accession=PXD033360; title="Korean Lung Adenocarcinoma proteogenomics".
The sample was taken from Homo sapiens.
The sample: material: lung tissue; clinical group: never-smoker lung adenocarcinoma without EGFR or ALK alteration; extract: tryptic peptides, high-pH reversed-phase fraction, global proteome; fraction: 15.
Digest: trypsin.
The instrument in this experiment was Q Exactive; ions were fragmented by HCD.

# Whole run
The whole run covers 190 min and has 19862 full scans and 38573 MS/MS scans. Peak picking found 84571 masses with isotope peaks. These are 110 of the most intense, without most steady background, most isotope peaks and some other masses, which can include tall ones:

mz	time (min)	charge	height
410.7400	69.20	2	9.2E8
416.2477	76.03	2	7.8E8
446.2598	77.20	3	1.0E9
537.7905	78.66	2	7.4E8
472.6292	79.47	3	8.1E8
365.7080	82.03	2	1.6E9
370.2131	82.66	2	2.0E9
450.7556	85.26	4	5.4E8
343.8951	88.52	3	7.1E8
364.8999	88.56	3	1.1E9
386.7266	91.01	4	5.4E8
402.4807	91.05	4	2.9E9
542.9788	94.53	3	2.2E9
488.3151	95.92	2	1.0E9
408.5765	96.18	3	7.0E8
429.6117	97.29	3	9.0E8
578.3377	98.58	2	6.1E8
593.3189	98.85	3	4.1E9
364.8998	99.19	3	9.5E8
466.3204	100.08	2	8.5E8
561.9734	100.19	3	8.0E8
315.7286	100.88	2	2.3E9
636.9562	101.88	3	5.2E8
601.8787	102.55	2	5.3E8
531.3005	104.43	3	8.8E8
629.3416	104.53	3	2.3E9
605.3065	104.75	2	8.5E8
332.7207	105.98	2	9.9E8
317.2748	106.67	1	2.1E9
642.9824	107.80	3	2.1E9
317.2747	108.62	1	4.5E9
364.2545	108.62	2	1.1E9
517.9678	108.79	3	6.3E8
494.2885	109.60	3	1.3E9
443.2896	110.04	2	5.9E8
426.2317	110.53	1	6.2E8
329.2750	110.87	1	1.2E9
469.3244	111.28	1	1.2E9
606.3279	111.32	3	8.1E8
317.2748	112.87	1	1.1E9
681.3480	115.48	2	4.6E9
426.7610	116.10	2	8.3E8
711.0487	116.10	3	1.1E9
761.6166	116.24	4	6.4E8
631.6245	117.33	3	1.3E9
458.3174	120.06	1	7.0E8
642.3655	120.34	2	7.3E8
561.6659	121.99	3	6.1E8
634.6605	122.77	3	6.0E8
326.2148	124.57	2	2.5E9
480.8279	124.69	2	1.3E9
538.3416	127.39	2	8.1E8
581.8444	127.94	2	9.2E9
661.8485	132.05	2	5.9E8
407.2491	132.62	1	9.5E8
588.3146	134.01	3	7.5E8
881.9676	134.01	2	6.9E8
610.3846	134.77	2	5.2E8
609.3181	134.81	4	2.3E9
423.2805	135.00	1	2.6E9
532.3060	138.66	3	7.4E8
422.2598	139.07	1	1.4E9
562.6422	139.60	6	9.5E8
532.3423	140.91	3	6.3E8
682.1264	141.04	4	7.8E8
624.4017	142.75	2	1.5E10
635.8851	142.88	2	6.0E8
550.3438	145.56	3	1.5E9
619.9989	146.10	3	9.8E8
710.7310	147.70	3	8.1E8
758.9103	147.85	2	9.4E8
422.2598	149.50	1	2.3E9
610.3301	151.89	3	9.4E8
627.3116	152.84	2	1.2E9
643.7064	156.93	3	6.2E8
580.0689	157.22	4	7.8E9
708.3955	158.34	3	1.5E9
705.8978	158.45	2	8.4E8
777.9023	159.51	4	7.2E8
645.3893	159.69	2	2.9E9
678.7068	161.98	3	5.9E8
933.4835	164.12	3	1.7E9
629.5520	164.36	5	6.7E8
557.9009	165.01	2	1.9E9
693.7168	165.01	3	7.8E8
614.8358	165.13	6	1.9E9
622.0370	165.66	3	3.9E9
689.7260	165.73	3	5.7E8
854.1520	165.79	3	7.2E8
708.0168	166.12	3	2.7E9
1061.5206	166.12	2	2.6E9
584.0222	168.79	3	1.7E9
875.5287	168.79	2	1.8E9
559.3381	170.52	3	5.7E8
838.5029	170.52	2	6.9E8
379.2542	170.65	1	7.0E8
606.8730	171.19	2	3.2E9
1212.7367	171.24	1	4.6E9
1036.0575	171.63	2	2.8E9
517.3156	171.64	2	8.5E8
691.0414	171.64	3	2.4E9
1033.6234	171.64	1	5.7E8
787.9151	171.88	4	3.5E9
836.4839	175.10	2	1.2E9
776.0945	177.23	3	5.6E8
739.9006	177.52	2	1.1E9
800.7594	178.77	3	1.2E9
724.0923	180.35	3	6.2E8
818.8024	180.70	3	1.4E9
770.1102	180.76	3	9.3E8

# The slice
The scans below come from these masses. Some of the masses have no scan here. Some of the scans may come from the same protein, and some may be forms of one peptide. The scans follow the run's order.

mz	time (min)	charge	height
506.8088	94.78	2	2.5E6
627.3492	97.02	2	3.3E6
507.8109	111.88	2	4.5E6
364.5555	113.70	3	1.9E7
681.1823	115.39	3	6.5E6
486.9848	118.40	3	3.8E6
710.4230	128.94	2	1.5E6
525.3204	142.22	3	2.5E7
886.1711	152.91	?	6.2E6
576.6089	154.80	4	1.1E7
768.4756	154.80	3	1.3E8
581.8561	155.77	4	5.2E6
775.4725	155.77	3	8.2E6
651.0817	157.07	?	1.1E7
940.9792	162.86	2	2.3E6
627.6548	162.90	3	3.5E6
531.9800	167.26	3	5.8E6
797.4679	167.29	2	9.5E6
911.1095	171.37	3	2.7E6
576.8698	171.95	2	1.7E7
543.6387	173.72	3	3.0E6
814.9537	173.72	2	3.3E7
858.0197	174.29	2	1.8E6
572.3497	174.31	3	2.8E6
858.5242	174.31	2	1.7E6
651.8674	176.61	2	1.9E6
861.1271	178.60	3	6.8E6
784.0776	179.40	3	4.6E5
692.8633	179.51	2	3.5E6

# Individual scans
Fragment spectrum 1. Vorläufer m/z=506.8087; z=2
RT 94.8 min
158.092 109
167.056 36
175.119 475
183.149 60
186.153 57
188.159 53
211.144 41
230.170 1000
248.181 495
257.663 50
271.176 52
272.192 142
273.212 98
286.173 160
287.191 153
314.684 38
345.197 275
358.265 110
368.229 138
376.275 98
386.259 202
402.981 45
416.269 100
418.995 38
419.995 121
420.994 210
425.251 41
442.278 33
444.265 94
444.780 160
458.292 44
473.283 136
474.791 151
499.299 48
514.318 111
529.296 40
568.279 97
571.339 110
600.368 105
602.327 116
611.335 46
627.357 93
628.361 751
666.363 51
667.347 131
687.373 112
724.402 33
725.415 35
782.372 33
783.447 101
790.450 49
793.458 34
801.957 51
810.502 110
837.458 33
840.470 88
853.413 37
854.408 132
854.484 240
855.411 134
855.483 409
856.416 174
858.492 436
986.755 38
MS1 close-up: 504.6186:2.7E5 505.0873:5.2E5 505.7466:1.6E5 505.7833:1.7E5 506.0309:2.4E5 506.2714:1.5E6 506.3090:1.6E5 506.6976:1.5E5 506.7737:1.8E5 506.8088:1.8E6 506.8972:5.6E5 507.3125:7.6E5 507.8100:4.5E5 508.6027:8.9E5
Ranking:
- [+229.1629]-GVQGGPLR: 99%
Protein: Kunitz-type protease inhibitor 1 (SPINT1, O43278)
Annotated peaks:
175.119: y1
442.278: y4
499.299: y5
627.357: y6
287.191: b1
386.259: b2
514.318: b3
571.339: b4
628.361: b5
725.415: b6
158.092: y1-NH3
271.176: y2-NH3
368.229: y3-NH3
425.251: y4-NH3
611.335: b5-NH3
358.265: a2
600.368: a5
230.170: cleaved tag

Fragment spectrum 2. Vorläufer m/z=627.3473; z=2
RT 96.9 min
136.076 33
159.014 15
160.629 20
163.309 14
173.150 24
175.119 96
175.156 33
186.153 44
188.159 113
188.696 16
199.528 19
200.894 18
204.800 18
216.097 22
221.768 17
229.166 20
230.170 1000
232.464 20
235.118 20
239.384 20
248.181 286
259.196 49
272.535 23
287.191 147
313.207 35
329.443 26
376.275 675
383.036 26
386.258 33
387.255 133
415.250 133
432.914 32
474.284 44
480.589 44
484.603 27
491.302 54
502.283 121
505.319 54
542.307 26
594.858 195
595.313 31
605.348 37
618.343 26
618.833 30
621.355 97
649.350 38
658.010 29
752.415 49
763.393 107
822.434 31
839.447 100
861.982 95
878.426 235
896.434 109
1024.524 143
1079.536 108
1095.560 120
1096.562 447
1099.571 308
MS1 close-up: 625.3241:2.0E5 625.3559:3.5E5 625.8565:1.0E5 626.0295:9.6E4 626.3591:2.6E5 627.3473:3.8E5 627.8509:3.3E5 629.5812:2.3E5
Ranking:
- [+229.1629]-GQSFNDK[+229.1629]: 99%
Protein: Isoform 2 of Disks large homolog 1 (DLG1, Q12959-2)
Annotated peaks:
376.275: y1
491.302: y2
605.348: y3
752.415: y4
839.447: y5
287.191: b1
415.250: b2
502.283: b3
649.350: b4
763.393: b5
878.426: b6
259.196: a1
387.255: a2
474.284: a3
621.355: a4
618.343: p-H2O²⁺
618.833: p-NH3²⁺
230.170: cleaved tag

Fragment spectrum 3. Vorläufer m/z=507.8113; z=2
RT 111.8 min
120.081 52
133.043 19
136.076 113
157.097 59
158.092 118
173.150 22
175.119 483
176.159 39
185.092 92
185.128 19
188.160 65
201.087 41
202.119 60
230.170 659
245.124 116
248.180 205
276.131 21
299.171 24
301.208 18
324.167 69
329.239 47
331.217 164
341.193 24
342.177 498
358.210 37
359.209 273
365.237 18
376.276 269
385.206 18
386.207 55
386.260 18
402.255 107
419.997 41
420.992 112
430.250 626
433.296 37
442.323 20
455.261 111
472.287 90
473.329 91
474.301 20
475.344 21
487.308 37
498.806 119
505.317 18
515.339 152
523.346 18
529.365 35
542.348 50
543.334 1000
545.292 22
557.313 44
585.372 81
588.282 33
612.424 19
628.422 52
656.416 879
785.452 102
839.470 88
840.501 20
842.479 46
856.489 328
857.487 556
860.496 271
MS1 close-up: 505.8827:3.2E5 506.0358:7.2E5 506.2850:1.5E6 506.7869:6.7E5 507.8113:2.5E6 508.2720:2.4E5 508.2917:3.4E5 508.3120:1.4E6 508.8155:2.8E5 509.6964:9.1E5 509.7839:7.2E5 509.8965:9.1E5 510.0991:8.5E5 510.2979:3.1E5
Ranking:
- [+229.1629]-EAILPSR: 90%
Protein: Protein TEX261 (TEX261, Q6UWH6)
Annotated peaks:
175.119: y1
472.287: y4
585.372: y5
359.209: b1
430.250: b2
543.334: b3
656.416: b4
840.501: b6
158.092: y1-NH3
245.124: y2-NH3
341.193: y3-H2O
342.177: y3-NH3
455.261: y4-NH3
331.217: a1
402.255: a2
515.339: a3
628.422: a4
498.806: p-H2O²⁺
157.097: int. PS-CO
185.092: int. PS
185.128: int. AI
230.170: cleaved tag

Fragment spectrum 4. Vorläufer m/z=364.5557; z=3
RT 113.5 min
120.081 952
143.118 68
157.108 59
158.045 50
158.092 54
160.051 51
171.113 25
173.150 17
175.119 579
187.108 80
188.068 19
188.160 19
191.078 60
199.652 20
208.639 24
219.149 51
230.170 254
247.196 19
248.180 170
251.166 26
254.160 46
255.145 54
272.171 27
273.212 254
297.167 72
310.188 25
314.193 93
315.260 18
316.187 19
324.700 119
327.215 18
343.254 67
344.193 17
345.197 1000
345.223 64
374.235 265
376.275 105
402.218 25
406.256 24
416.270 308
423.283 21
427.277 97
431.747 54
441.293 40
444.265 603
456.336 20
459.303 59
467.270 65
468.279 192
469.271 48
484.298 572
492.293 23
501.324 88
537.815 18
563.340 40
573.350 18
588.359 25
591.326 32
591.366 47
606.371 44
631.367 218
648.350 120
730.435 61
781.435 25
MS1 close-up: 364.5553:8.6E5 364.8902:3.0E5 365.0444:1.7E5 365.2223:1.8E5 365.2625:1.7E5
Ranking:
- [+229.1629]-DVFGLRR: 99%
Protein: Kunitz-type protease inhibitor 1 (SPINT1, O43278)
Annotated peaks:
175.119: y1
501.324: y4
251.166: y4²⁺
324.700: y5²⁺
374.235: y6²⁺
345.197: b1
444.265: b2
648.350: b4
157.108: y1-H2O
158.092: y1-NH3
314.193: y2-NH3
427.277: y3-NH3
484.298: y4-NH3
631.367: y5-NH3
316.187: y5-NH3²⁺
730.435: y6-NH3
416.270: a2
563.340: a3
143.118: int. GL-CO
171.113: int. GL
327.215: int. GLR
120.081: immonium F
230.170: cleaved tag

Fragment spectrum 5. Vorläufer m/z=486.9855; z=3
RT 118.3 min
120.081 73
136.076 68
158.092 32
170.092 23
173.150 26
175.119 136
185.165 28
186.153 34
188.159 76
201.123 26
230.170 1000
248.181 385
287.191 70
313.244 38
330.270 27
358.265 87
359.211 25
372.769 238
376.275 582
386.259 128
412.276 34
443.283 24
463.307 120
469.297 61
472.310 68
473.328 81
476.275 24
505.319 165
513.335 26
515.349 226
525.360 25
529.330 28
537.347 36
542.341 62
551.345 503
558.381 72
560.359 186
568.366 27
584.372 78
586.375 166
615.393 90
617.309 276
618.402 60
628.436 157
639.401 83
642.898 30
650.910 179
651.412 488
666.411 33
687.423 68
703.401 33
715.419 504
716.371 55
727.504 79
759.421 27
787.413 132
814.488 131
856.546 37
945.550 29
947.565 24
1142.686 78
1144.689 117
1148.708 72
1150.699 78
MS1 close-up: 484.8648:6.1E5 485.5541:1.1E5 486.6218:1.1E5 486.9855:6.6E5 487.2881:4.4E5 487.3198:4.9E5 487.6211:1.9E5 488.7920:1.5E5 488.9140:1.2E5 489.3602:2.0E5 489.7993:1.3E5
Ranking:
- [+229.1629]-GVTVEVIRK[+229.1629]: 99%
Protein: SH3 and PX domain-containing protein 2A (SH3PXD2A, Q5TCZ1)
Annotated peaks:
376.275: y1
372.769: y4²⁺
537.347: y7²⁺
287.191: b1
386.259: b2
586.375: b4
715.419: b5
814.488: b6
542.341: b8²⁺
515.349: y2-NH3
628.436: y3-NH3
727.504: y4-NH3
856.546: y5-NH3
469.297: b3-H2O
568.366: b4-H2O
358.265: a2
558.381: a4
687.423: a5
230.170: cleaved tag

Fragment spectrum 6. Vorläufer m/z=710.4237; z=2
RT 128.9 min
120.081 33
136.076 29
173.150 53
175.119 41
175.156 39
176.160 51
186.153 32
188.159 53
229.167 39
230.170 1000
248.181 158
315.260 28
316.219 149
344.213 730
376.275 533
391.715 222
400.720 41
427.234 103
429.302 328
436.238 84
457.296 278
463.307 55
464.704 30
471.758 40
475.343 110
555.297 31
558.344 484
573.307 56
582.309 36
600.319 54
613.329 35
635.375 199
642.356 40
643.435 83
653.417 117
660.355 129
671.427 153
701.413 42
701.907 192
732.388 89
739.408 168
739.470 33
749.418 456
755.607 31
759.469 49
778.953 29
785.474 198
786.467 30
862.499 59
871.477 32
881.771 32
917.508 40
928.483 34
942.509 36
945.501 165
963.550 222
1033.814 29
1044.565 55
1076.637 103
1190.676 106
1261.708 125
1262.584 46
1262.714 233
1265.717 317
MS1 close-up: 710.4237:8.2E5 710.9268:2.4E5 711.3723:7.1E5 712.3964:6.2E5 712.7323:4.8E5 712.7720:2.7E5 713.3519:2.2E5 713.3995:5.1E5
Ranking:
- [+229.1629]-NITINC[+57.0215]VK[+229.1629]: 99%
Protein: E3 ubiquitin-protein ligase MYCBP2 (MYCBP2, O75592)
Annotated peaks:
376.275: y1
475.343: y2
635.375: y3
749.418: y4
862.499: y5
963.550: y6
1076.637: y7
344.213: b1
457.296: b2
558.344: b3
671.427: b4
785.474: b5
945.501: b6
1044.565: b7
732.388: y4-NH3
653.417: b4-H2O
928.483: b6-NH3
316.219: a1
429.302: a2
643.435: a4
917.508: a6
701.413: p-H2O²⁺
701.907: p-NH3²⁺
230.170: cleaved tag

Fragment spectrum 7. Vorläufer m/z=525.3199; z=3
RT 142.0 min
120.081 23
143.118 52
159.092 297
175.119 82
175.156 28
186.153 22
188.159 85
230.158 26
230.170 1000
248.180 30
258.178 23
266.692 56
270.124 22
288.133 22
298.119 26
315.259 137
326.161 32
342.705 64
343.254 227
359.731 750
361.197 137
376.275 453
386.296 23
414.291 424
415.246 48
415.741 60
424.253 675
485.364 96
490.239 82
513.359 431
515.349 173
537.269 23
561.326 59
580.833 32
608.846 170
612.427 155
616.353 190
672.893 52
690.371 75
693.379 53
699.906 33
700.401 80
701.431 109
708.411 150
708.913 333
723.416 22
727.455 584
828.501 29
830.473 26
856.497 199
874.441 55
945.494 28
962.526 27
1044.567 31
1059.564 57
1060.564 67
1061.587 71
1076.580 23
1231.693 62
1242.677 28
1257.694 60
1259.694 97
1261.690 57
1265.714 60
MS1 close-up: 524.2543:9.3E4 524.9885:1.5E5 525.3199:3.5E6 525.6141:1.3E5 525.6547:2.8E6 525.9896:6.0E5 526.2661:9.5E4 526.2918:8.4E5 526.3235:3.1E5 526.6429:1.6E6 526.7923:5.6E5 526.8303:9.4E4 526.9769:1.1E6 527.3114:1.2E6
Ranking:
- [+229.1629]-LAVVDEWRK[+229.1629]: 99%
Protein: N-acylneuraminate cytidylyltransferase (CMAS, Q8NFW8)
Annotated peaks:
376.275: y1
266.692: y2²⁺
359.731: y3²⁺
424.253: y4²⁺
962.526: y5
1061.587: y6
580.833: y7²⁺
1231.693: y8
616.353: y8²⁺
343.254: b1
414.291: b2
513.359: b3
612.427: b4
727.455: b5
856.497: b6
515.349: y2-NH3
258.178: y2-NH3²⁺
701.431: y3-NH3
830.473: y4-NH3
415.246: y4-H2O²⁺
415.741: y4-NH3²⁺
945.494: y5-NH3
1044.567: y6-NH3
315.259: a1
386.296: a2
485.364: a3
828.501: a6
159.092: immonium W
230.170: cleaved tag

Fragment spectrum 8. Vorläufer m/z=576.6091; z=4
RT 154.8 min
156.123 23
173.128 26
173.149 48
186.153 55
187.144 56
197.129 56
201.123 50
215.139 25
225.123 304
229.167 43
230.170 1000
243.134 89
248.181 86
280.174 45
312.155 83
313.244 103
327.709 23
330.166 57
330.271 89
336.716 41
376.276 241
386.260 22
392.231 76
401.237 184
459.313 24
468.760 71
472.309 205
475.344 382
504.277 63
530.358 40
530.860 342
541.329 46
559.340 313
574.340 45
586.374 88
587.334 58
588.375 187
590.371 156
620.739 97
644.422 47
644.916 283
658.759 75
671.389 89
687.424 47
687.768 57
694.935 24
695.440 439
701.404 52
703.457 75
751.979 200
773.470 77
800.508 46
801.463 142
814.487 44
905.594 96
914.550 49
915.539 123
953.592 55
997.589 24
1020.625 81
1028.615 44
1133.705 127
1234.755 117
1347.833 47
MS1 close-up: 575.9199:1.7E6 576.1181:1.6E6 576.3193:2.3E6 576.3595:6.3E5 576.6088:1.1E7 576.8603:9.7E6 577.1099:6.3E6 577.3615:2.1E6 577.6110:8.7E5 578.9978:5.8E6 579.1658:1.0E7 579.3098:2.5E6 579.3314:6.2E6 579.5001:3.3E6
Ranking:
- [+42.0106]-SLSNK[+229.1629]LTLDK[+229.1629]LDVK[+229.1629]: 99%
Protein: Phosphoglycerate kinase 1 (PGK1, P00558)
Annotated peaks:
376.276: y1
475.344: y2
590.371: y3
703.457: y4
530.860: y5²⁺
588.375: y6²⁺
644.916: y7²⁺
695.440: y8²⁺
751.979: y9²⁺
620.739: y10³⁺
658.759: y11³⁺
687.768: y12³⁺
243.134: b2
330.166: b3
801.463: b5
401.237: b5²⁺
914.550: b6
225.123: b2-H2O
312.155: b3-H2O
392.231: b5-H2O²⁺
997.589: b7-H2O
215.139: a2
773.470: a5
173.128: int. LS-CO
201.123: int. LS
472.309: int. NK[+229.1629]
541.329: int. SNK[+229.1629]-H2O
559.340: int. SNK[+229.1629]
586.374: int. LDK[+229.1629]
687.424: int. TLDK[+229.1629]
701.404: int. DK[+229.1629]LD
230.170: cleaved tag

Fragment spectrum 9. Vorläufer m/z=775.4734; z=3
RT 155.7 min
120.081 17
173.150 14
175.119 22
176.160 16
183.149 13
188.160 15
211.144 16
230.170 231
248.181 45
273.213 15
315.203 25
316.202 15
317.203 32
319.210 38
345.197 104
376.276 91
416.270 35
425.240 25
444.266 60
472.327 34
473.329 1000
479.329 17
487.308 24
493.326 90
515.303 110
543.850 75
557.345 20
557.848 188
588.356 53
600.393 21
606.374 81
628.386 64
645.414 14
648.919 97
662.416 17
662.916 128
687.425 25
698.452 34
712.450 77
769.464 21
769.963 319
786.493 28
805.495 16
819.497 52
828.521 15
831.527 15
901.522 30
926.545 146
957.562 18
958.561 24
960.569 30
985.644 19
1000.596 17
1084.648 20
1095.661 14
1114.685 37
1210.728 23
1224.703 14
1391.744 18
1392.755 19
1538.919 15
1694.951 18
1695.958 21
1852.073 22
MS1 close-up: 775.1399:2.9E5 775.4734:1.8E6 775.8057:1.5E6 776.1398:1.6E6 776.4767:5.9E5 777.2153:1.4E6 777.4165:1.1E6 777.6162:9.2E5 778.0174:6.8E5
Ranking:
- [+229.1629]-DVAIK[+229.1629]EPLVDVVDPK[+229.1629]: 99%
Protein: Protein arginine N-methyltransferase 1 (PRMT1, Q99873)
Annotated peaks:
376.276: y1
473.329: y2
588.356: y3
687.425: y4
786.493: y5
901.522: y6
1000.596: y7
557.345: y8²⁺
1210.728: y9
345.197: b1
444.266: b2
515.303: b3
628.386: b4
985.644: b5
493.326: b5²⁺
1114.685: b6
557.848: b6²⁺
606.374: b7²⁺
662.916: b8²⁺
712.450: b9²⁺
1538.919: b10
769.963: b10²⁺
819.497: b11²⁺
1852.073: b13
926.545: b13²⁺
1095.661: y8-H2O
317.203: a1
416.270: a2
487.308: a3
600.393: a4
769.464: p-H2O³⁺
183.149: int. PL-CO
211.144: int. PL
425.240: int. PLVD
230.170: cleaved tag

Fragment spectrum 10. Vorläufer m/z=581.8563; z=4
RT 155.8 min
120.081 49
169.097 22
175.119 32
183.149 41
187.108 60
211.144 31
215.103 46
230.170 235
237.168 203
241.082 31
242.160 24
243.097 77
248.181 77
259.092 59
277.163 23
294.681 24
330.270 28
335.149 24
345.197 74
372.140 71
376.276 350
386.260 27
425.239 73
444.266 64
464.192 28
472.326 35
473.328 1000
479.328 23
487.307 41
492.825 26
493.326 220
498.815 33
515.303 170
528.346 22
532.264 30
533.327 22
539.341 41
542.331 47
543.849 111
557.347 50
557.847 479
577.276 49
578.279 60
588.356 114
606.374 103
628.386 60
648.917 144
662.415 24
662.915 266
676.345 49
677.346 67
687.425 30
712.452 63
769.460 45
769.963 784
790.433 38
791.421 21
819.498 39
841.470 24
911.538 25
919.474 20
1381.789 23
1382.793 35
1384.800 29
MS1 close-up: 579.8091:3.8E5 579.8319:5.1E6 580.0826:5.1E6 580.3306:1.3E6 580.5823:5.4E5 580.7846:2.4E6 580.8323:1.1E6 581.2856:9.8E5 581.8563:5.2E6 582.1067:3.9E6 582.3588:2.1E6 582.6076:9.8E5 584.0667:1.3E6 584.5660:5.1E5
The same neutral mass as scan 9, in a different charge state and at about the same time. The peaks in common include that scan's b8²⁺, b9²⁺, b10²⁺, b11²⁺, y1, y2, y3 and y4.
Ranking:
- [+229.1629]-DVAIK[+229.1629]EPLVDVVDPK[+229.1629]: 99%
Protein: Protein arginine N-methyltransferase 1 (PRMT1, Q99873)
Annotated peaks:
376.276: y1
473.328: y2
237.168: y2²⁺
588.356: y3
294.681: y3²⁺
687.425: y4
345.197: b1
444.266: b2
515.303: b3
628.386: b4
493.326: b5²⁺
557.847: b6²⁺
606.374: b7²⁺
662.915: b8²⁺
712.452: b9²⁺
769.963: b10²⁺
819.498: b11²⁺
769.460: y5-NH3
487.307: a3
183.149: int. PL-CO
187.108: int. VD-CO
211.144: int. PL
215.103: int. VD
425.239: int. PLVD
230.170: cleaved tag

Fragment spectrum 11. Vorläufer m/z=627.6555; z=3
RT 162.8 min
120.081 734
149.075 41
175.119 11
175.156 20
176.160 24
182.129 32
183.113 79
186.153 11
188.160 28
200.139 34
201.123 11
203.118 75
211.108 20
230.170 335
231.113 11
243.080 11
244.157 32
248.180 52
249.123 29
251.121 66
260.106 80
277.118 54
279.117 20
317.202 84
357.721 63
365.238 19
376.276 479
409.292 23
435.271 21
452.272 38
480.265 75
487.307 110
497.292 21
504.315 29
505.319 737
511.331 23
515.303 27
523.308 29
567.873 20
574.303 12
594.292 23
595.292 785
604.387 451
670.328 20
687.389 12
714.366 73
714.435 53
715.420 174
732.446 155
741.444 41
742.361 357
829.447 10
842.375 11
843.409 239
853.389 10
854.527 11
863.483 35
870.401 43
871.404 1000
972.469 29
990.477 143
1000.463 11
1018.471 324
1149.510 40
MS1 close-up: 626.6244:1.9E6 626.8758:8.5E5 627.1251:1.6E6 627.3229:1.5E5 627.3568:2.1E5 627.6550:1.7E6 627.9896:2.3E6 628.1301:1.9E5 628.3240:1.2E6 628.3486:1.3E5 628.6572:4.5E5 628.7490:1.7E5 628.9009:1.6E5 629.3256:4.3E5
Ranking:
- [+229.1629]-SYDFEFMQVEK[+229.1629]: 99%
Protein: Vacuolar protein sorting-associated protein 26A (VPS26A, O75436)
Annotated peaks:
376.276: y1
505.319: y2
604.387: y3
732.446: y4
863.483: y5
317.202: b1
480.265: b2
595.292: b3
742.361: b4
871.404: b5
1018.471: b6
1149.510: b7
487.307: y2-H2O
244.157: y2-H2O²⁺
714.435: y4-H2O
715.420: y4-NH3
357.721: y4-H2O²⁺
853.389: b5-H2O
1000.463: b6-H2O
452.272: a2
714.366: a4
843.409: a5
990.477: a6
249.123: int. FE-CO
251.121: int. FM-CO
260.106: int. MQ
277.118: int. FE
279.117: int. FM
120.081: immonium F
230.170: cleaved tag

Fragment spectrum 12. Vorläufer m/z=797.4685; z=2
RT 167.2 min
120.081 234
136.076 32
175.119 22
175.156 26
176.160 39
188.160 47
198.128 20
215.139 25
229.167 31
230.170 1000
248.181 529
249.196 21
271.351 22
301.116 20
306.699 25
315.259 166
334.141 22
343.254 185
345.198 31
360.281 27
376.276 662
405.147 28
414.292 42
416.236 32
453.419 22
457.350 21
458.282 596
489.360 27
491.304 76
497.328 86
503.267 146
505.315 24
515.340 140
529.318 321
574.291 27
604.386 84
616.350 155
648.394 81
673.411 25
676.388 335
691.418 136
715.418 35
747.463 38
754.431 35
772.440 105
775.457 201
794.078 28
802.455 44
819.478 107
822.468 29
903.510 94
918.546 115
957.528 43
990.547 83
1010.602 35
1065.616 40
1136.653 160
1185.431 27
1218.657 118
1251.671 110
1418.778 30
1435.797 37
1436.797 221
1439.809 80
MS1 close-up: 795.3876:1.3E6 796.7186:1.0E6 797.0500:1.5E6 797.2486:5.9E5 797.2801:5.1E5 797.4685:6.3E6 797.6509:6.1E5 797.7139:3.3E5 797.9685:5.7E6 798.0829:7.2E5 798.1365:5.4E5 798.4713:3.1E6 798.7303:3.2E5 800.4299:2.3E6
Ranking:
- [+229.1629]-IDAFVQSLDK[+229.1629]: 99%
Protein: O-phosphoseryl-tRNA(Sec) selenium transferase (SEPSECS, Q9HD40)
Annotated peaks:
376.276: y1
491.304: y2
604.386: y3
691.418: y4
819.478: y5
918.546: y6
1065.616: y7
1136.653: y8
1251.671: y9
343.254: b1
458.282: b2
529.318: b3
676.388: b4
775.457: b5
903.510: b6
990.547: b7
1218.657: b9
673.411: y4-H2O
802.455: y5-NH3
315.259: a1
648.394: a4
747.463: a5
334.141: int. DAF
120.081: immonium F
230.170: cleaved tag

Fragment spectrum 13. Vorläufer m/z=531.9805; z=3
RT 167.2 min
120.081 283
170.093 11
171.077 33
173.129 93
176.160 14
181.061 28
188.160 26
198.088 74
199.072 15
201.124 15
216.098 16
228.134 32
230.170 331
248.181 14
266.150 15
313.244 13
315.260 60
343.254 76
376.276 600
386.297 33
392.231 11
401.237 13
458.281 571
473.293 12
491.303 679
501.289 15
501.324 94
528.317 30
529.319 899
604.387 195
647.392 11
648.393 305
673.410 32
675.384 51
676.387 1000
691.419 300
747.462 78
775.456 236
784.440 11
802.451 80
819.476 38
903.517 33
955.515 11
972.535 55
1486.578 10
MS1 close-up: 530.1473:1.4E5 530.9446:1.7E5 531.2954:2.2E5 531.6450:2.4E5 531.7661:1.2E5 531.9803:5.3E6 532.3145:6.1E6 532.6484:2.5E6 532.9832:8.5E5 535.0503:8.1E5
Same neutral mass as scan 12, in a different charge state and at about the same time. Shared peaks include that scan's b4, b5, b6, y1, y2, y3, y4 and y5.
Ranking:
- [+229.1629]-IDAFVQSLDK[+229.1629]: 99%
Protein: O-phosphoseryl-tRNA(Sec) selenium transferase (SEPSECS, Q9HD40)
Annotated peaks:
376.276: y1
491.303: y2
604.387: y3
691.419: y4
819.476: y5
343.254: b1
458.281: b2
529.319: b3
676.387: b4
775.456: b5
903.517: b6
473.293: y2-H2O
673.410: y4-H2O
802.451: y5-NH3
401.237: y5-H2O²⁺
972.535: b7-H2O
315.260: a1
501.324: a3
648.393: a4
747.462: a5
173.129: int. SL-CO
198.088: int. QS-H2O
201.124: int. SL
216.098: int. QS
228.134: int. VQ
120.081: immonium F
230.170: cleaved tag

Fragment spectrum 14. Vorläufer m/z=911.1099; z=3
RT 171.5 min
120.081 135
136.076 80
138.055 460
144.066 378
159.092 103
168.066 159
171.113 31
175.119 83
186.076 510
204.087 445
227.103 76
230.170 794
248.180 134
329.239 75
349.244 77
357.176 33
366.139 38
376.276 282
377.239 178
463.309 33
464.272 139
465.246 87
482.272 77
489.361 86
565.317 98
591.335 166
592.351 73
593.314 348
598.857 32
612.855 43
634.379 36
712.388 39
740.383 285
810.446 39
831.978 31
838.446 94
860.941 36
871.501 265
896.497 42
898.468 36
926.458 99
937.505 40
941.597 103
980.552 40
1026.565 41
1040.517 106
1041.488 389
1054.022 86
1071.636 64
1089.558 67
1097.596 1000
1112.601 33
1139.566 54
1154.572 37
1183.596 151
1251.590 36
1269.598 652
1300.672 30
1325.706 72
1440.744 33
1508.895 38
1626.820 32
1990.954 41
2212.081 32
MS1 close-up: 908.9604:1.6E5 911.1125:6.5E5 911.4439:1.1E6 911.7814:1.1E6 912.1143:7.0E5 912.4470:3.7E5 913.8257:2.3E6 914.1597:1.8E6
Ranking:
- [+229.1629]-FSEFWDLDPEVRPTSAVAA and O-linked sugar of composition HexNAc1Hex1 (+365.132 Da), position not fixed by the fragments: 90%
Protein: Apolipoprotein C-III (APOC3, P02656)
Annotated peaks:
871.501: y9
1097.596: y11
1325.706: y13
1440.744: y14
1626.820: y15
377.239: b1
464.272: b2
593.314: b3
740.383: b4
926.458: b5
1041.488: b6
1154.572: b7
1269.598: b8
1054.022: b16²⁺
1251.590: b8-H2O
349.244: a1
565.317: a3
712.388: a4
898.468: a5
138.055: HexNAc fragment oxonium
144.066: HexNAc fragment oxonium
168.066: HexNAc-2H2O oxonium
186.076: HexNAc-H2O oxonium
204.087: HexNAc oxonium
366.139: HexHexNAc oxonium
1183.596: Y0²⁺
171.113: int. AV
227.103: int. PE
357.176: int. PTSA
482.272: int. PEVR
120.081: immonium F
159.092: immonium W
230.170: cleaved tag

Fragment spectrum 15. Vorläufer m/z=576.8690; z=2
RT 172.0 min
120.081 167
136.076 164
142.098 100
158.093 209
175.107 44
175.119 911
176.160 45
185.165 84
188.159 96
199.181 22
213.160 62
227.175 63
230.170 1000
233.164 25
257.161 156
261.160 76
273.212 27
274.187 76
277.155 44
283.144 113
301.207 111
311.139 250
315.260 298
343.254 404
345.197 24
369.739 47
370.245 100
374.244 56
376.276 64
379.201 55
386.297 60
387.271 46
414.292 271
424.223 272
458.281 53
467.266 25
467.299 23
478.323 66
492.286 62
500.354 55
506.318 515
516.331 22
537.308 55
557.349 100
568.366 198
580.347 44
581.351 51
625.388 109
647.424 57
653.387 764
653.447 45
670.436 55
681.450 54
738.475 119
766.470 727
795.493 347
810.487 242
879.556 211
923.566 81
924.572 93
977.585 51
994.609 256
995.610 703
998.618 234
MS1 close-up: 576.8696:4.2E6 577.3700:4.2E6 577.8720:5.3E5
Ranking:
- [+229.1629]-IYFLLVR: 99%
Protein: Vacuolar protein sorting-associated protein 26A (VPS26A, O75436) (or a close relative)
Annotated peaks:
175.119: y1
274.187: y2
387.271: y3
500.354: y4
647.424: y5
810.487: y6
343.254: b1
506.318: b2
653.387: b3
766.470: b4
879.556: b5
158.093: y1-NH3
257.161: y2-NH3
370.245: y3-NH3
315.260: a1
478.323: a2
625.388: a3
738.475: a4
185.165: int. LV-CO
199.181: int. LL-CO
213.160: int. LV
227.175: int. LL
233.164: int. FL-CO
261.160: int. FL
283.144: int. YF-CO
311.139: int. YF
374.244: int. FLL
424.223: int. YFL
537.308: int. YFLL
120.081: immonium F
136.076: immonium Y
230.170: cleaved tag

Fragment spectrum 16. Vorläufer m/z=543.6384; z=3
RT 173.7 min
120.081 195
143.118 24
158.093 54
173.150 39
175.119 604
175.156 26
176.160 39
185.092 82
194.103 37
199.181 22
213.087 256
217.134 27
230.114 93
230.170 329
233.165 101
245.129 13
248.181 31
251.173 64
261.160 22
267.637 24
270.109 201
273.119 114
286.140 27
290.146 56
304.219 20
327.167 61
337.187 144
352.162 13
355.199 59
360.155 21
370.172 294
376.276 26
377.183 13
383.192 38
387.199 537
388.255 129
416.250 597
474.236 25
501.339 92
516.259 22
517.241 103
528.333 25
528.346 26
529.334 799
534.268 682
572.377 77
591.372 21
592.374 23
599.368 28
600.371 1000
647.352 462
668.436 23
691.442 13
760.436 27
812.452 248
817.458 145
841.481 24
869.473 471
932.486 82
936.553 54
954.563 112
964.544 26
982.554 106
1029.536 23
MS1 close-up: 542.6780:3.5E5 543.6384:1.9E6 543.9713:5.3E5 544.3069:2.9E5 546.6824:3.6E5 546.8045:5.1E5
Ranking:
- [+229.1629]-WLAPDGLIFPDR: 99%
Protein: Protein arginine N-methyltransferase 1 (PRMT1, Q99873)
Annotated peaks:
175.119: y1
290.146: y2
387.199: y3
194.103: y3²⁺
534.268: y4
267.637: y4²⁺
647.352: y5
760.436: y6
817.458: y7
932.486: y8
1029.536: y9
416.250: b1
529.334: b2
600.371: b3
812.452: b5
869.473: b6
982.554: b7
158.093: y1-NH3
273.119: y2-NH3
370.172: y3-NH3
516.259: y4-H2O
517.241: y4-NH3
964.544: b7-H2O
388.255: a1
501.339: a2
572.377: a3
841.481: a6
954.563: a7
185.092: int. PD-CO
213.087: int. PD
217.134: int. FP-CO
233.165: int. IF-CO
245.129: int. FP
261.160: int. IF
270.109: int. PDG
286.140: int. DGL
360.155: int. FPD
383.192: int. PDGL
120.081: immonium F
230.170: cleaved tag

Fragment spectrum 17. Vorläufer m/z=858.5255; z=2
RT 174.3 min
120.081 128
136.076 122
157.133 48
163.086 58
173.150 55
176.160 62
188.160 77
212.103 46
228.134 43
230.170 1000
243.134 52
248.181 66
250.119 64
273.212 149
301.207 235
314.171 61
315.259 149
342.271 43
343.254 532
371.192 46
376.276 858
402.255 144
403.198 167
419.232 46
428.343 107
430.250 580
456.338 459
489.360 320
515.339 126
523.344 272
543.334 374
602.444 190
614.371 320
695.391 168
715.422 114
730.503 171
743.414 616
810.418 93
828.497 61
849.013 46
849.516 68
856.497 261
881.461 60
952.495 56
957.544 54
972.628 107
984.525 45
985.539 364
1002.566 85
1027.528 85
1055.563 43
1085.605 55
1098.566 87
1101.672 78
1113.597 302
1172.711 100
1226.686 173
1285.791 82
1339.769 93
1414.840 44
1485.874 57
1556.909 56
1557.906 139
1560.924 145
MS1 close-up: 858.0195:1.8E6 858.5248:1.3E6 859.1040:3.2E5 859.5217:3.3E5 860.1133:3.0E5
Ranking:
- [+229.1629]-AELAELEQLIK[+229.1629] at M+1: 99%
Protein: TRAF3-interacting protein 1 (TRAF3IP1, Q8TDR0)
Annotated peaks:
376.276: y1
489.360: y2
602.444: y3
730.503: y4
972.628: y6
1101.672: y7
1172.711: y8
1285.791: y9
1414.840: y10
301.207: b1
430.250: b2
543.334: b3
614.371: b4
743.414: b5
856.497: b6
985.539: b7
1113.597: b8
1226.686: b9
1339.769: b10
273.212: a1
402.255: a2
515.339: a3
715.422: a5
828.497: a6
957.544: a7
1085.605: a8
849.013: p-H2O²⁺
849.516: p-NH3²⁺
243.134: int. EL
314.171: int. ELA
371.192: int. LEQ
230.170: cleaved tag

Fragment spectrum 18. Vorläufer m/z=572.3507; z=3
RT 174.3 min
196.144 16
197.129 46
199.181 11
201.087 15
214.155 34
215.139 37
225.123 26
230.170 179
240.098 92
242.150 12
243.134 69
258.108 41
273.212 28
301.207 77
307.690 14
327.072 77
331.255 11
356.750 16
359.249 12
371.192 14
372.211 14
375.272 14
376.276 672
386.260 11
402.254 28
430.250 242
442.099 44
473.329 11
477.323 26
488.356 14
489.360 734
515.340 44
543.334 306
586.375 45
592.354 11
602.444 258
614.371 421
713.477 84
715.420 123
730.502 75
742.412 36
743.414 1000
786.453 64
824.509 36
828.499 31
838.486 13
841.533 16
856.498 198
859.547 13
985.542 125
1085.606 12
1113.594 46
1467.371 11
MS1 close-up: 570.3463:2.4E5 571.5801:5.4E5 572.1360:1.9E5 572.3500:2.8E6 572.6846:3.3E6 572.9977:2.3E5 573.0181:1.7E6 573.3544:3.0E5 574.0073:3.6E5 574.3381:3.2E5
Ranking:
- [+229.1629]-AELAELEQLIK[+229.1629]: 99%
Protein: TRAF3-interacting protein 1 (TRAF3IP1, Q8TDR0)
Annotated peaks:
376.276: y1
489.360: y2
602.444: y3
730.502: y4
859.547: y5
301.207: b1
430.250: b2
543.334: b3
614.371: b4
743.414: b5
856.498: b6
985.542: b7
1113.594: b8
359.249: y1-NH3
713.477: y4-NH3
841.533: y5-H2O
838.486: b6-H2O
273.212: a1
402.254: a2
515.340: a3
586.375: a4
715.420: a5
828.499: a6
1085.606: a8
201.087: int. AE
214.155: int. QL-CO
215.139: int. EL-CO
225.123: int. EL-H2O
240.098: int. EQ-H2O
242.150: int. QL
243.134: int. EL
258.108: int. EQ
371.192: int. LEQ
230.170: cleaved tag

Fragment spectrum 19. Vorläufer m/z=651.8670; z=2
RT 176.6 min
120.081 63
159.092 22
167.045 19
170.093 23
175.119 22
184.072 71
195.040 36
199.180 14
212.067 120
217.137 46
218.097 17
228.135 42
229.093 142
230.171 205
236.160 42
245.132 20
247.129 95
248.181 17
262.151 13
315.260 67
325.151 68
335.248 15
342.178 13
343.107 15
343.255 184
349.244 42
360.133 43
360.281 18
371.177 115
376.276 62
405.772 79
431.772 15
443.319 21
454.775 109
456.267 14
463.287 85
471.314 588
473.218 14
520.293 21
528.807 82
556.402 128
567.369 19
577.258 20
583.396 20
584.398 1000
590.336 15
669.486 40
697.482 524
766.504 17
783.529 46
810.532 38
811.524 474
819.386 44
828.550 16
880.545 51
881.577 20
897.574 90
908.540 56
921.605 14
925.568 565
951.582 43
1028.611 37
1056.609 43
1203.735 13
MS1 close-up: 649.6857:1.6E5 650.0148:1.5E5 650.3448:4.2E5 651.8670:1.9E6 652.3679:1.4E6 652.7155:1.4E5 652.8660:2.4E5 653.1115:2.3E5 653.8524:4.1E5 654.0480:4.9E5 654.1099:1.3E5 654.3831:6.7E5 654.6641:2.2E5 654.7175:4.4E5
Ranking:
- [+229.1629]-IQLINNMLD: 99%
Protein: Phosphoglycerate kinase 1 (PGK1, P00558)
Annotated peaks:
247.129: y2
343.255: b1
471.314: b2
584.398: b3
697.482: b4
811.524: b5
925.568: b6
1056.609: b7
567.369: b3-NH3
908.540: b6-NH3
315.260: a1
443.319: a2
556.402: a3
669.486: a4
783.529: a5
897.574: a6
1028.611: a7
217.137: int. ML-CO
228.135: int. IN
229.093: int. NN
245.132: int. ML
342.178: int. INN
360.133: int. NNM
473.218: int. INNM
230.171: cleaved tag

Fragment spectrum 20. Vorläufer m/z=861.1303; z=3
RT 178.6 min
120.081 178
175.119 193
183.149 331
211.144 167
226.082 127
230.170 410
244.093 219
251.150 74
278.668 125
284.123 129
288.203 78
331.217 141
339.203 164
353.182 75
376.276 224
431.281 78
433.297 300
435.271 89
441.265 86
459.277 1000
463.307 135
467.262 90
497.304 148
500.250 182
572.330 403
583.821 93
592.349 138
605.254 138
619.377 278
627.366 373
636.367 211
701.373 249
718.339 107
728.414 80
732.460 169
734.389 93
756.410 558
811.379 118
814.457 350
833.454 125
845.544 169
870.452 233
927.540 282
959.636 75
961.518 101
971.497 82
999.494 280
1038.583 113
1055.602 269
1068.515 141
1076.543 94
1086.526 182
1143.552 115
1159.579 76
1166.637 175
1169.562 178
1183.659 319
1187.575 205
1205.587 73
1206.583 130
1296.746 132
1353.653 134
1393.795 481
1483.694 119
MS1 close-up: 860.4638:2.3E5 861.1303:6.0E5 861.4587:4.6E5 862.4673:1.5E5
Ranking:
- [+229.1629]-TQPAENESTPIQQLLEHFLR at M+1: 99%
Protein: Bromodomain-containing protein 9 (BRD9, Q9H8M2)
Annotated peaks:
175.119: y1
288.203: y2
435.271: y3
572.330: y4
701.373: y5
814.457: y6
927.540: y7
1055.602: y8
1183.659: y9
1296.746: y10
1393.795: y11
331.217: b1
459.277: b2
627.366: b4
756.410: b5
870.452: b6
999.494: b7
1086.526: b8
1187.575: b9
1038.583: y8-NH3
1166.637: y9-NH3
583.821: y9-NH3²⁺
441.265: b2-H2O
1068.515: b8-H2O
1169.562: b9-H2O
431.281: a2
728.414: a5
971.497: a7
1159.579: a9
183.149: int. PI-CO
211.144: int. PI
226.082: int. EN-H2O
244.093: int. EN
339.203: int. PIQ
467.262: int. PIQQ
120.081: immonium F
230.170: cleaved tag

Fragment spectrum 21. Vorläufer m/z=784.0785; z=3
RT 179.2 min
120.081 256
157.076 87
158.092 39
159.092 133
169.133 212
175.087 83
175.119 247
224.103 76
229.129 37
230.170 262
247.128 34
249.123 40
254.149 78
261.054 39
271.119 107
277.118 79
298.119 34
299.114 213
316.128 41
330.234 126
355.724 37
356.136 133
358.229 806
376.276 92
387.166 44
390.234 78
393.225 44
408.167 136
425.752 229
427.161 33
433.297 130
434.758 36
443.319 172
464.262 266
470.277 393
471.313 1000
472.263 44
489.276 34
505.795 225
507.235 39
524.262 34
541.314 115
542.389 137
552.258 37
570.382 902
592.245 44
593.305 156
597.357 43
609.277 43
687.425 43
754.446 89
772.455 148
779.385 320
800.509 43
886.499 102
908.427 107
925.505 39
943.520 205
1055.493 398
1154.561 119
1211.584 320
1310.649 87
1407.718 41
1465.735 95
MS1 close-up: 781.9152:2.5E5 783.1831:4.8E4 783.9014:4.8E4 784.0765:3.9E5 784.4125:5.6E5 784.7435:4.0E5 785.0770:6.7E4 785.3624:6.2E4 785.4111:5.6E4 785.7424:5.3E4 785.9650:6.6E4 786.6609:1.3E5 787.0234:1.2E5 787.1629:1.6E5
Ranking:
- [+229.1629]-QIVW[+15.9949]NGPVGVFEWEAFAR: 90%
Protein: Phosphoglycerate kinase 1 (PGK1, P00558)
Annotated peaks:
175.119: y1
393.225: y3
464.262: y4
593.305: y5
779.385: y6
908.427: y7
1055.493: y8
1154.561: y9
1211.584: y10
1310.649: y11
1407.718: y12
358.229: b1
471.313: b2
570.382: b3
772.455: b4
886.499: b5
943.520: b6
158.092: y1-NH3
229.129: y2-NH3
754.446: b4-H2O
925.505: b6-H2O
330.234: a1
443.319: a2
542.389: a3
249.123: int. FE-CO
254.149: int. GPV
277.118: int. FE
298.119: int. EW-H2O
316.128: int. EW
387.166: int. WEA
120.081: immonium F
159.092: immonium W
230.170: cleaved tag

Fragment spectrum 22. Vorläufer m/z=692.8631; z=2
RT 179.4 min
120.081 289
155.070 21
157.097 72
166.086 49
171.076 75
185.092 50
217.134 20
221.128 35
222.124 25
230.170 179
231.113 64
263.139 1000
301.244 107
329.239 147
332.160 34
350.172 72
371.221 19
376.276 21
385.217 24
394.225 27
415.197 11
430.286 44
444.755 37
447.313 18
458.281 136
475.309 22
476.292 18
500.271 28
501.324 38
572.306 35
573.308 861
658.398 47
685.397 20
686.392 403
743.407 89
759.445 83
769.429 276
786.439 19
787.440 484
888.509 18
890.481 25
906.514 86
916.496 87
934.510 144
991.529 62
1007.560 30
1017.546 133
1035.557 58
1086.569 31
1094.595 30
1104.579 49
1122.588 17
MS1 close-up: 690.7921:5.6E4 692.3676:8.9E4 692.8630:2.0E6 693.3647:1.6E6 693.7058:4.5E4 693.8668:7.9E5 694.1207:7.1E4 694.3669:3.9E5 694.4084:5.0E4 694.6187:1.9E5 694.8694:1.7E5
Ranking:
- [+229.1629]-VEDLTFTSPF: 99%
Protein: Protein arginine N-methyltransferase 1 (PRMT1, Q99873)
Annotated peaks:
166.086: y1
263.139: y2
350.172: y3
329.239: b1
458.281: b2
573.308: b3
686.392: b4
787.440: b5
934.510: b6
1035.557: b7
1122.588: b8
332.160: y3-H2O
769.429: b5-H2O
916.496: b6-H2O
1017.546: b7-H2O
1104.579: b8-H2O
301.244: a1
430.286: a2
658.398: a4
759.445: a5
906.514: a6
1007.560: a7
1094.595: a8
157.097: int. SP-CO
185.092: int. SP
120.081: immonium F
230.170: cleaved tag

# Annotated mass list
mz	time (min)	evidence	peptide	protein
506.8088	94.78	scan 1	[+229.1629]-GVQGGPLR	SPINT1
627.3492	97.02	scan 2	[+229.1629]-GQSFNDK[+229.1629]	DLG1
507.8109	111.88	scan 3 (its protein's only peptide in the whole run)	[+229.1629]-EAILPSR	TEX261 (rests on one peptide)
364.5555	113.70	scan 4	[+229.1629]-DVFGLRR	SPINT1
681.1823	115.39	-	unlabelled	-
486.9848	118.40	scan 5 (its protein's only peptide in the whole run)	[+229.1629]-GVTVEVIRK[+229.1629]	SH3PXD2A (rests on one peptide)
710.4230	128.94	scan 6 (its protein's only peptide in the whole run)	[+229.1629]-NITINC[+57.0215]VK[+229.1629]	MYCBP2 (rests on one peptide)
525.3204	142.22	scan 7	[+229.1629]-LAVVDEWRK[+229.1629]	CMAS
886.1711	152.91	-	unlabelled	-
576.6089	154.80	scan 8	[+42.0106]-SLSNK[+229.1629]LTLDK[+229.1629]LDVK[+229.1629]	PGK1
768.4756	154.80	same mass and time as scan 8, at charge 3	[+42.0106]-SLSNK[+229.1629]LTLDK[+229.1629]LDVK[+229.1629]	PGK1
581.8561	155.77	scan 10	[+229.1629]-DVAIK[+229.1629]EPLVDVVDPK[+229.1629]	PRMT1
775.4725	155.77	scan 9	[+229.1629]-DVAIK[+229.1629]EPLVDVVDPK[+229.1629]	PRMT1
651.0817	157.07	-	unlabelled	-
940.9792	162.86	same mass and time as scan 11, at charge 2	[+229.1629]-SYDFEFMQVEK[+229.1629]	VPS26A
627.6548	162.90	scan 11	[+229.1629]-SYDFEFMQVEK[+229.1629]	VPS26A
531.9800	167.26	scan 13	[+229.1629]-IDAFVQSLDK[+229.1629]	SEPSECS
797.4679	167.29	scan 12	[+229.1629]-IDAFVQSLDK[+229.1629]	SEPSECS
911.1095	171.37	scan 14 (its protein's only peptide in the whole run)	[+229.1629]-FSEFWDLDPEVRPTSAVAA with O-linked sugar of composition HexNAc1Hex1 (+365.132 Da) (unlocalised)	APOC3 (rests on one peptide)
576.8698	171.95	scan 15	[+229.1629]-IYFLLVR	VPS26A (or a close relative)
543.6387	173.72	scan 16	[+229.1629]-WLAPDGLIFPDR	PRMT1
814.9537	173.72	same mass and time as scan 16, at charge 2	[+229.1629]-WLAPDGLIFPDR	PRMT1
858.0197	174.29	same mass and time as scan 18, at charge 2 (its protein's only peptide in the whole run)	[+229.1629]-AELAELEQLIK[+229.1629]	TRAF3IP1 (rests on one peptide)
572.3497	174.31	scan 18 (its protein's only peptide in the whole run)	[+229.1629]-AELAELEQLIK[+229.1629]	TRAF3IP1 (rests on one peptide)
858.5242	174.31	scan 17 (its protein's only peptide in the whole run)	[+229.1629]-AELAELEQLIK[+229.1629] at M+1	TRAF3IP1 (rests on one peptide)
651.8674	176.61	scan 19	[+229.1629]-IQLINNMLD	PGK1
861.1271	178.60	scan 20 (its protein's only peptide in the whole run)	[+229.1629]-TQPAENESTPIQQLLEHFLR at M+1	BRD9 (rests on one peptide)
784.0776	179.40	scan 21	[+229.1629]-QIVW[+15.9949]NGPVGVFEWEAFAR	PGK1
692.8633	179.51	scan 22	[+229.1629]-VEDLTFTSPF	PRMT1

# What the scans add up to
- Scans 1 and 4: 2 peptides of Kunitz-type protease inhibitor 1 (SPINT1, O43278). These scans cover residues 302-309 and 448-454 of its 529 residues.
- Scans 8, 19 and 21: 3 peptides of Phosphoglycerate kinase 1 (PGK1, P00558). These scans cover residues 2-15, 221-229 and 333-350 of its 417 residues.
- Scans 9, 10, 16 and 22: 3 peptides of Protein arginine N-methyltransferase 1 (PRMT1, Q99873). These scans cover residues 184-195, 229-243 and 262-271 of its 371 residues.
- Scans 11 and 15: 2 peptides of Vacuolar protein sorting-associated protein 26A (VPS26A, O75436). These scans cover residues 106-116 and 195-201 of its 327 residues. 1 of the peptides could also come from a close relative.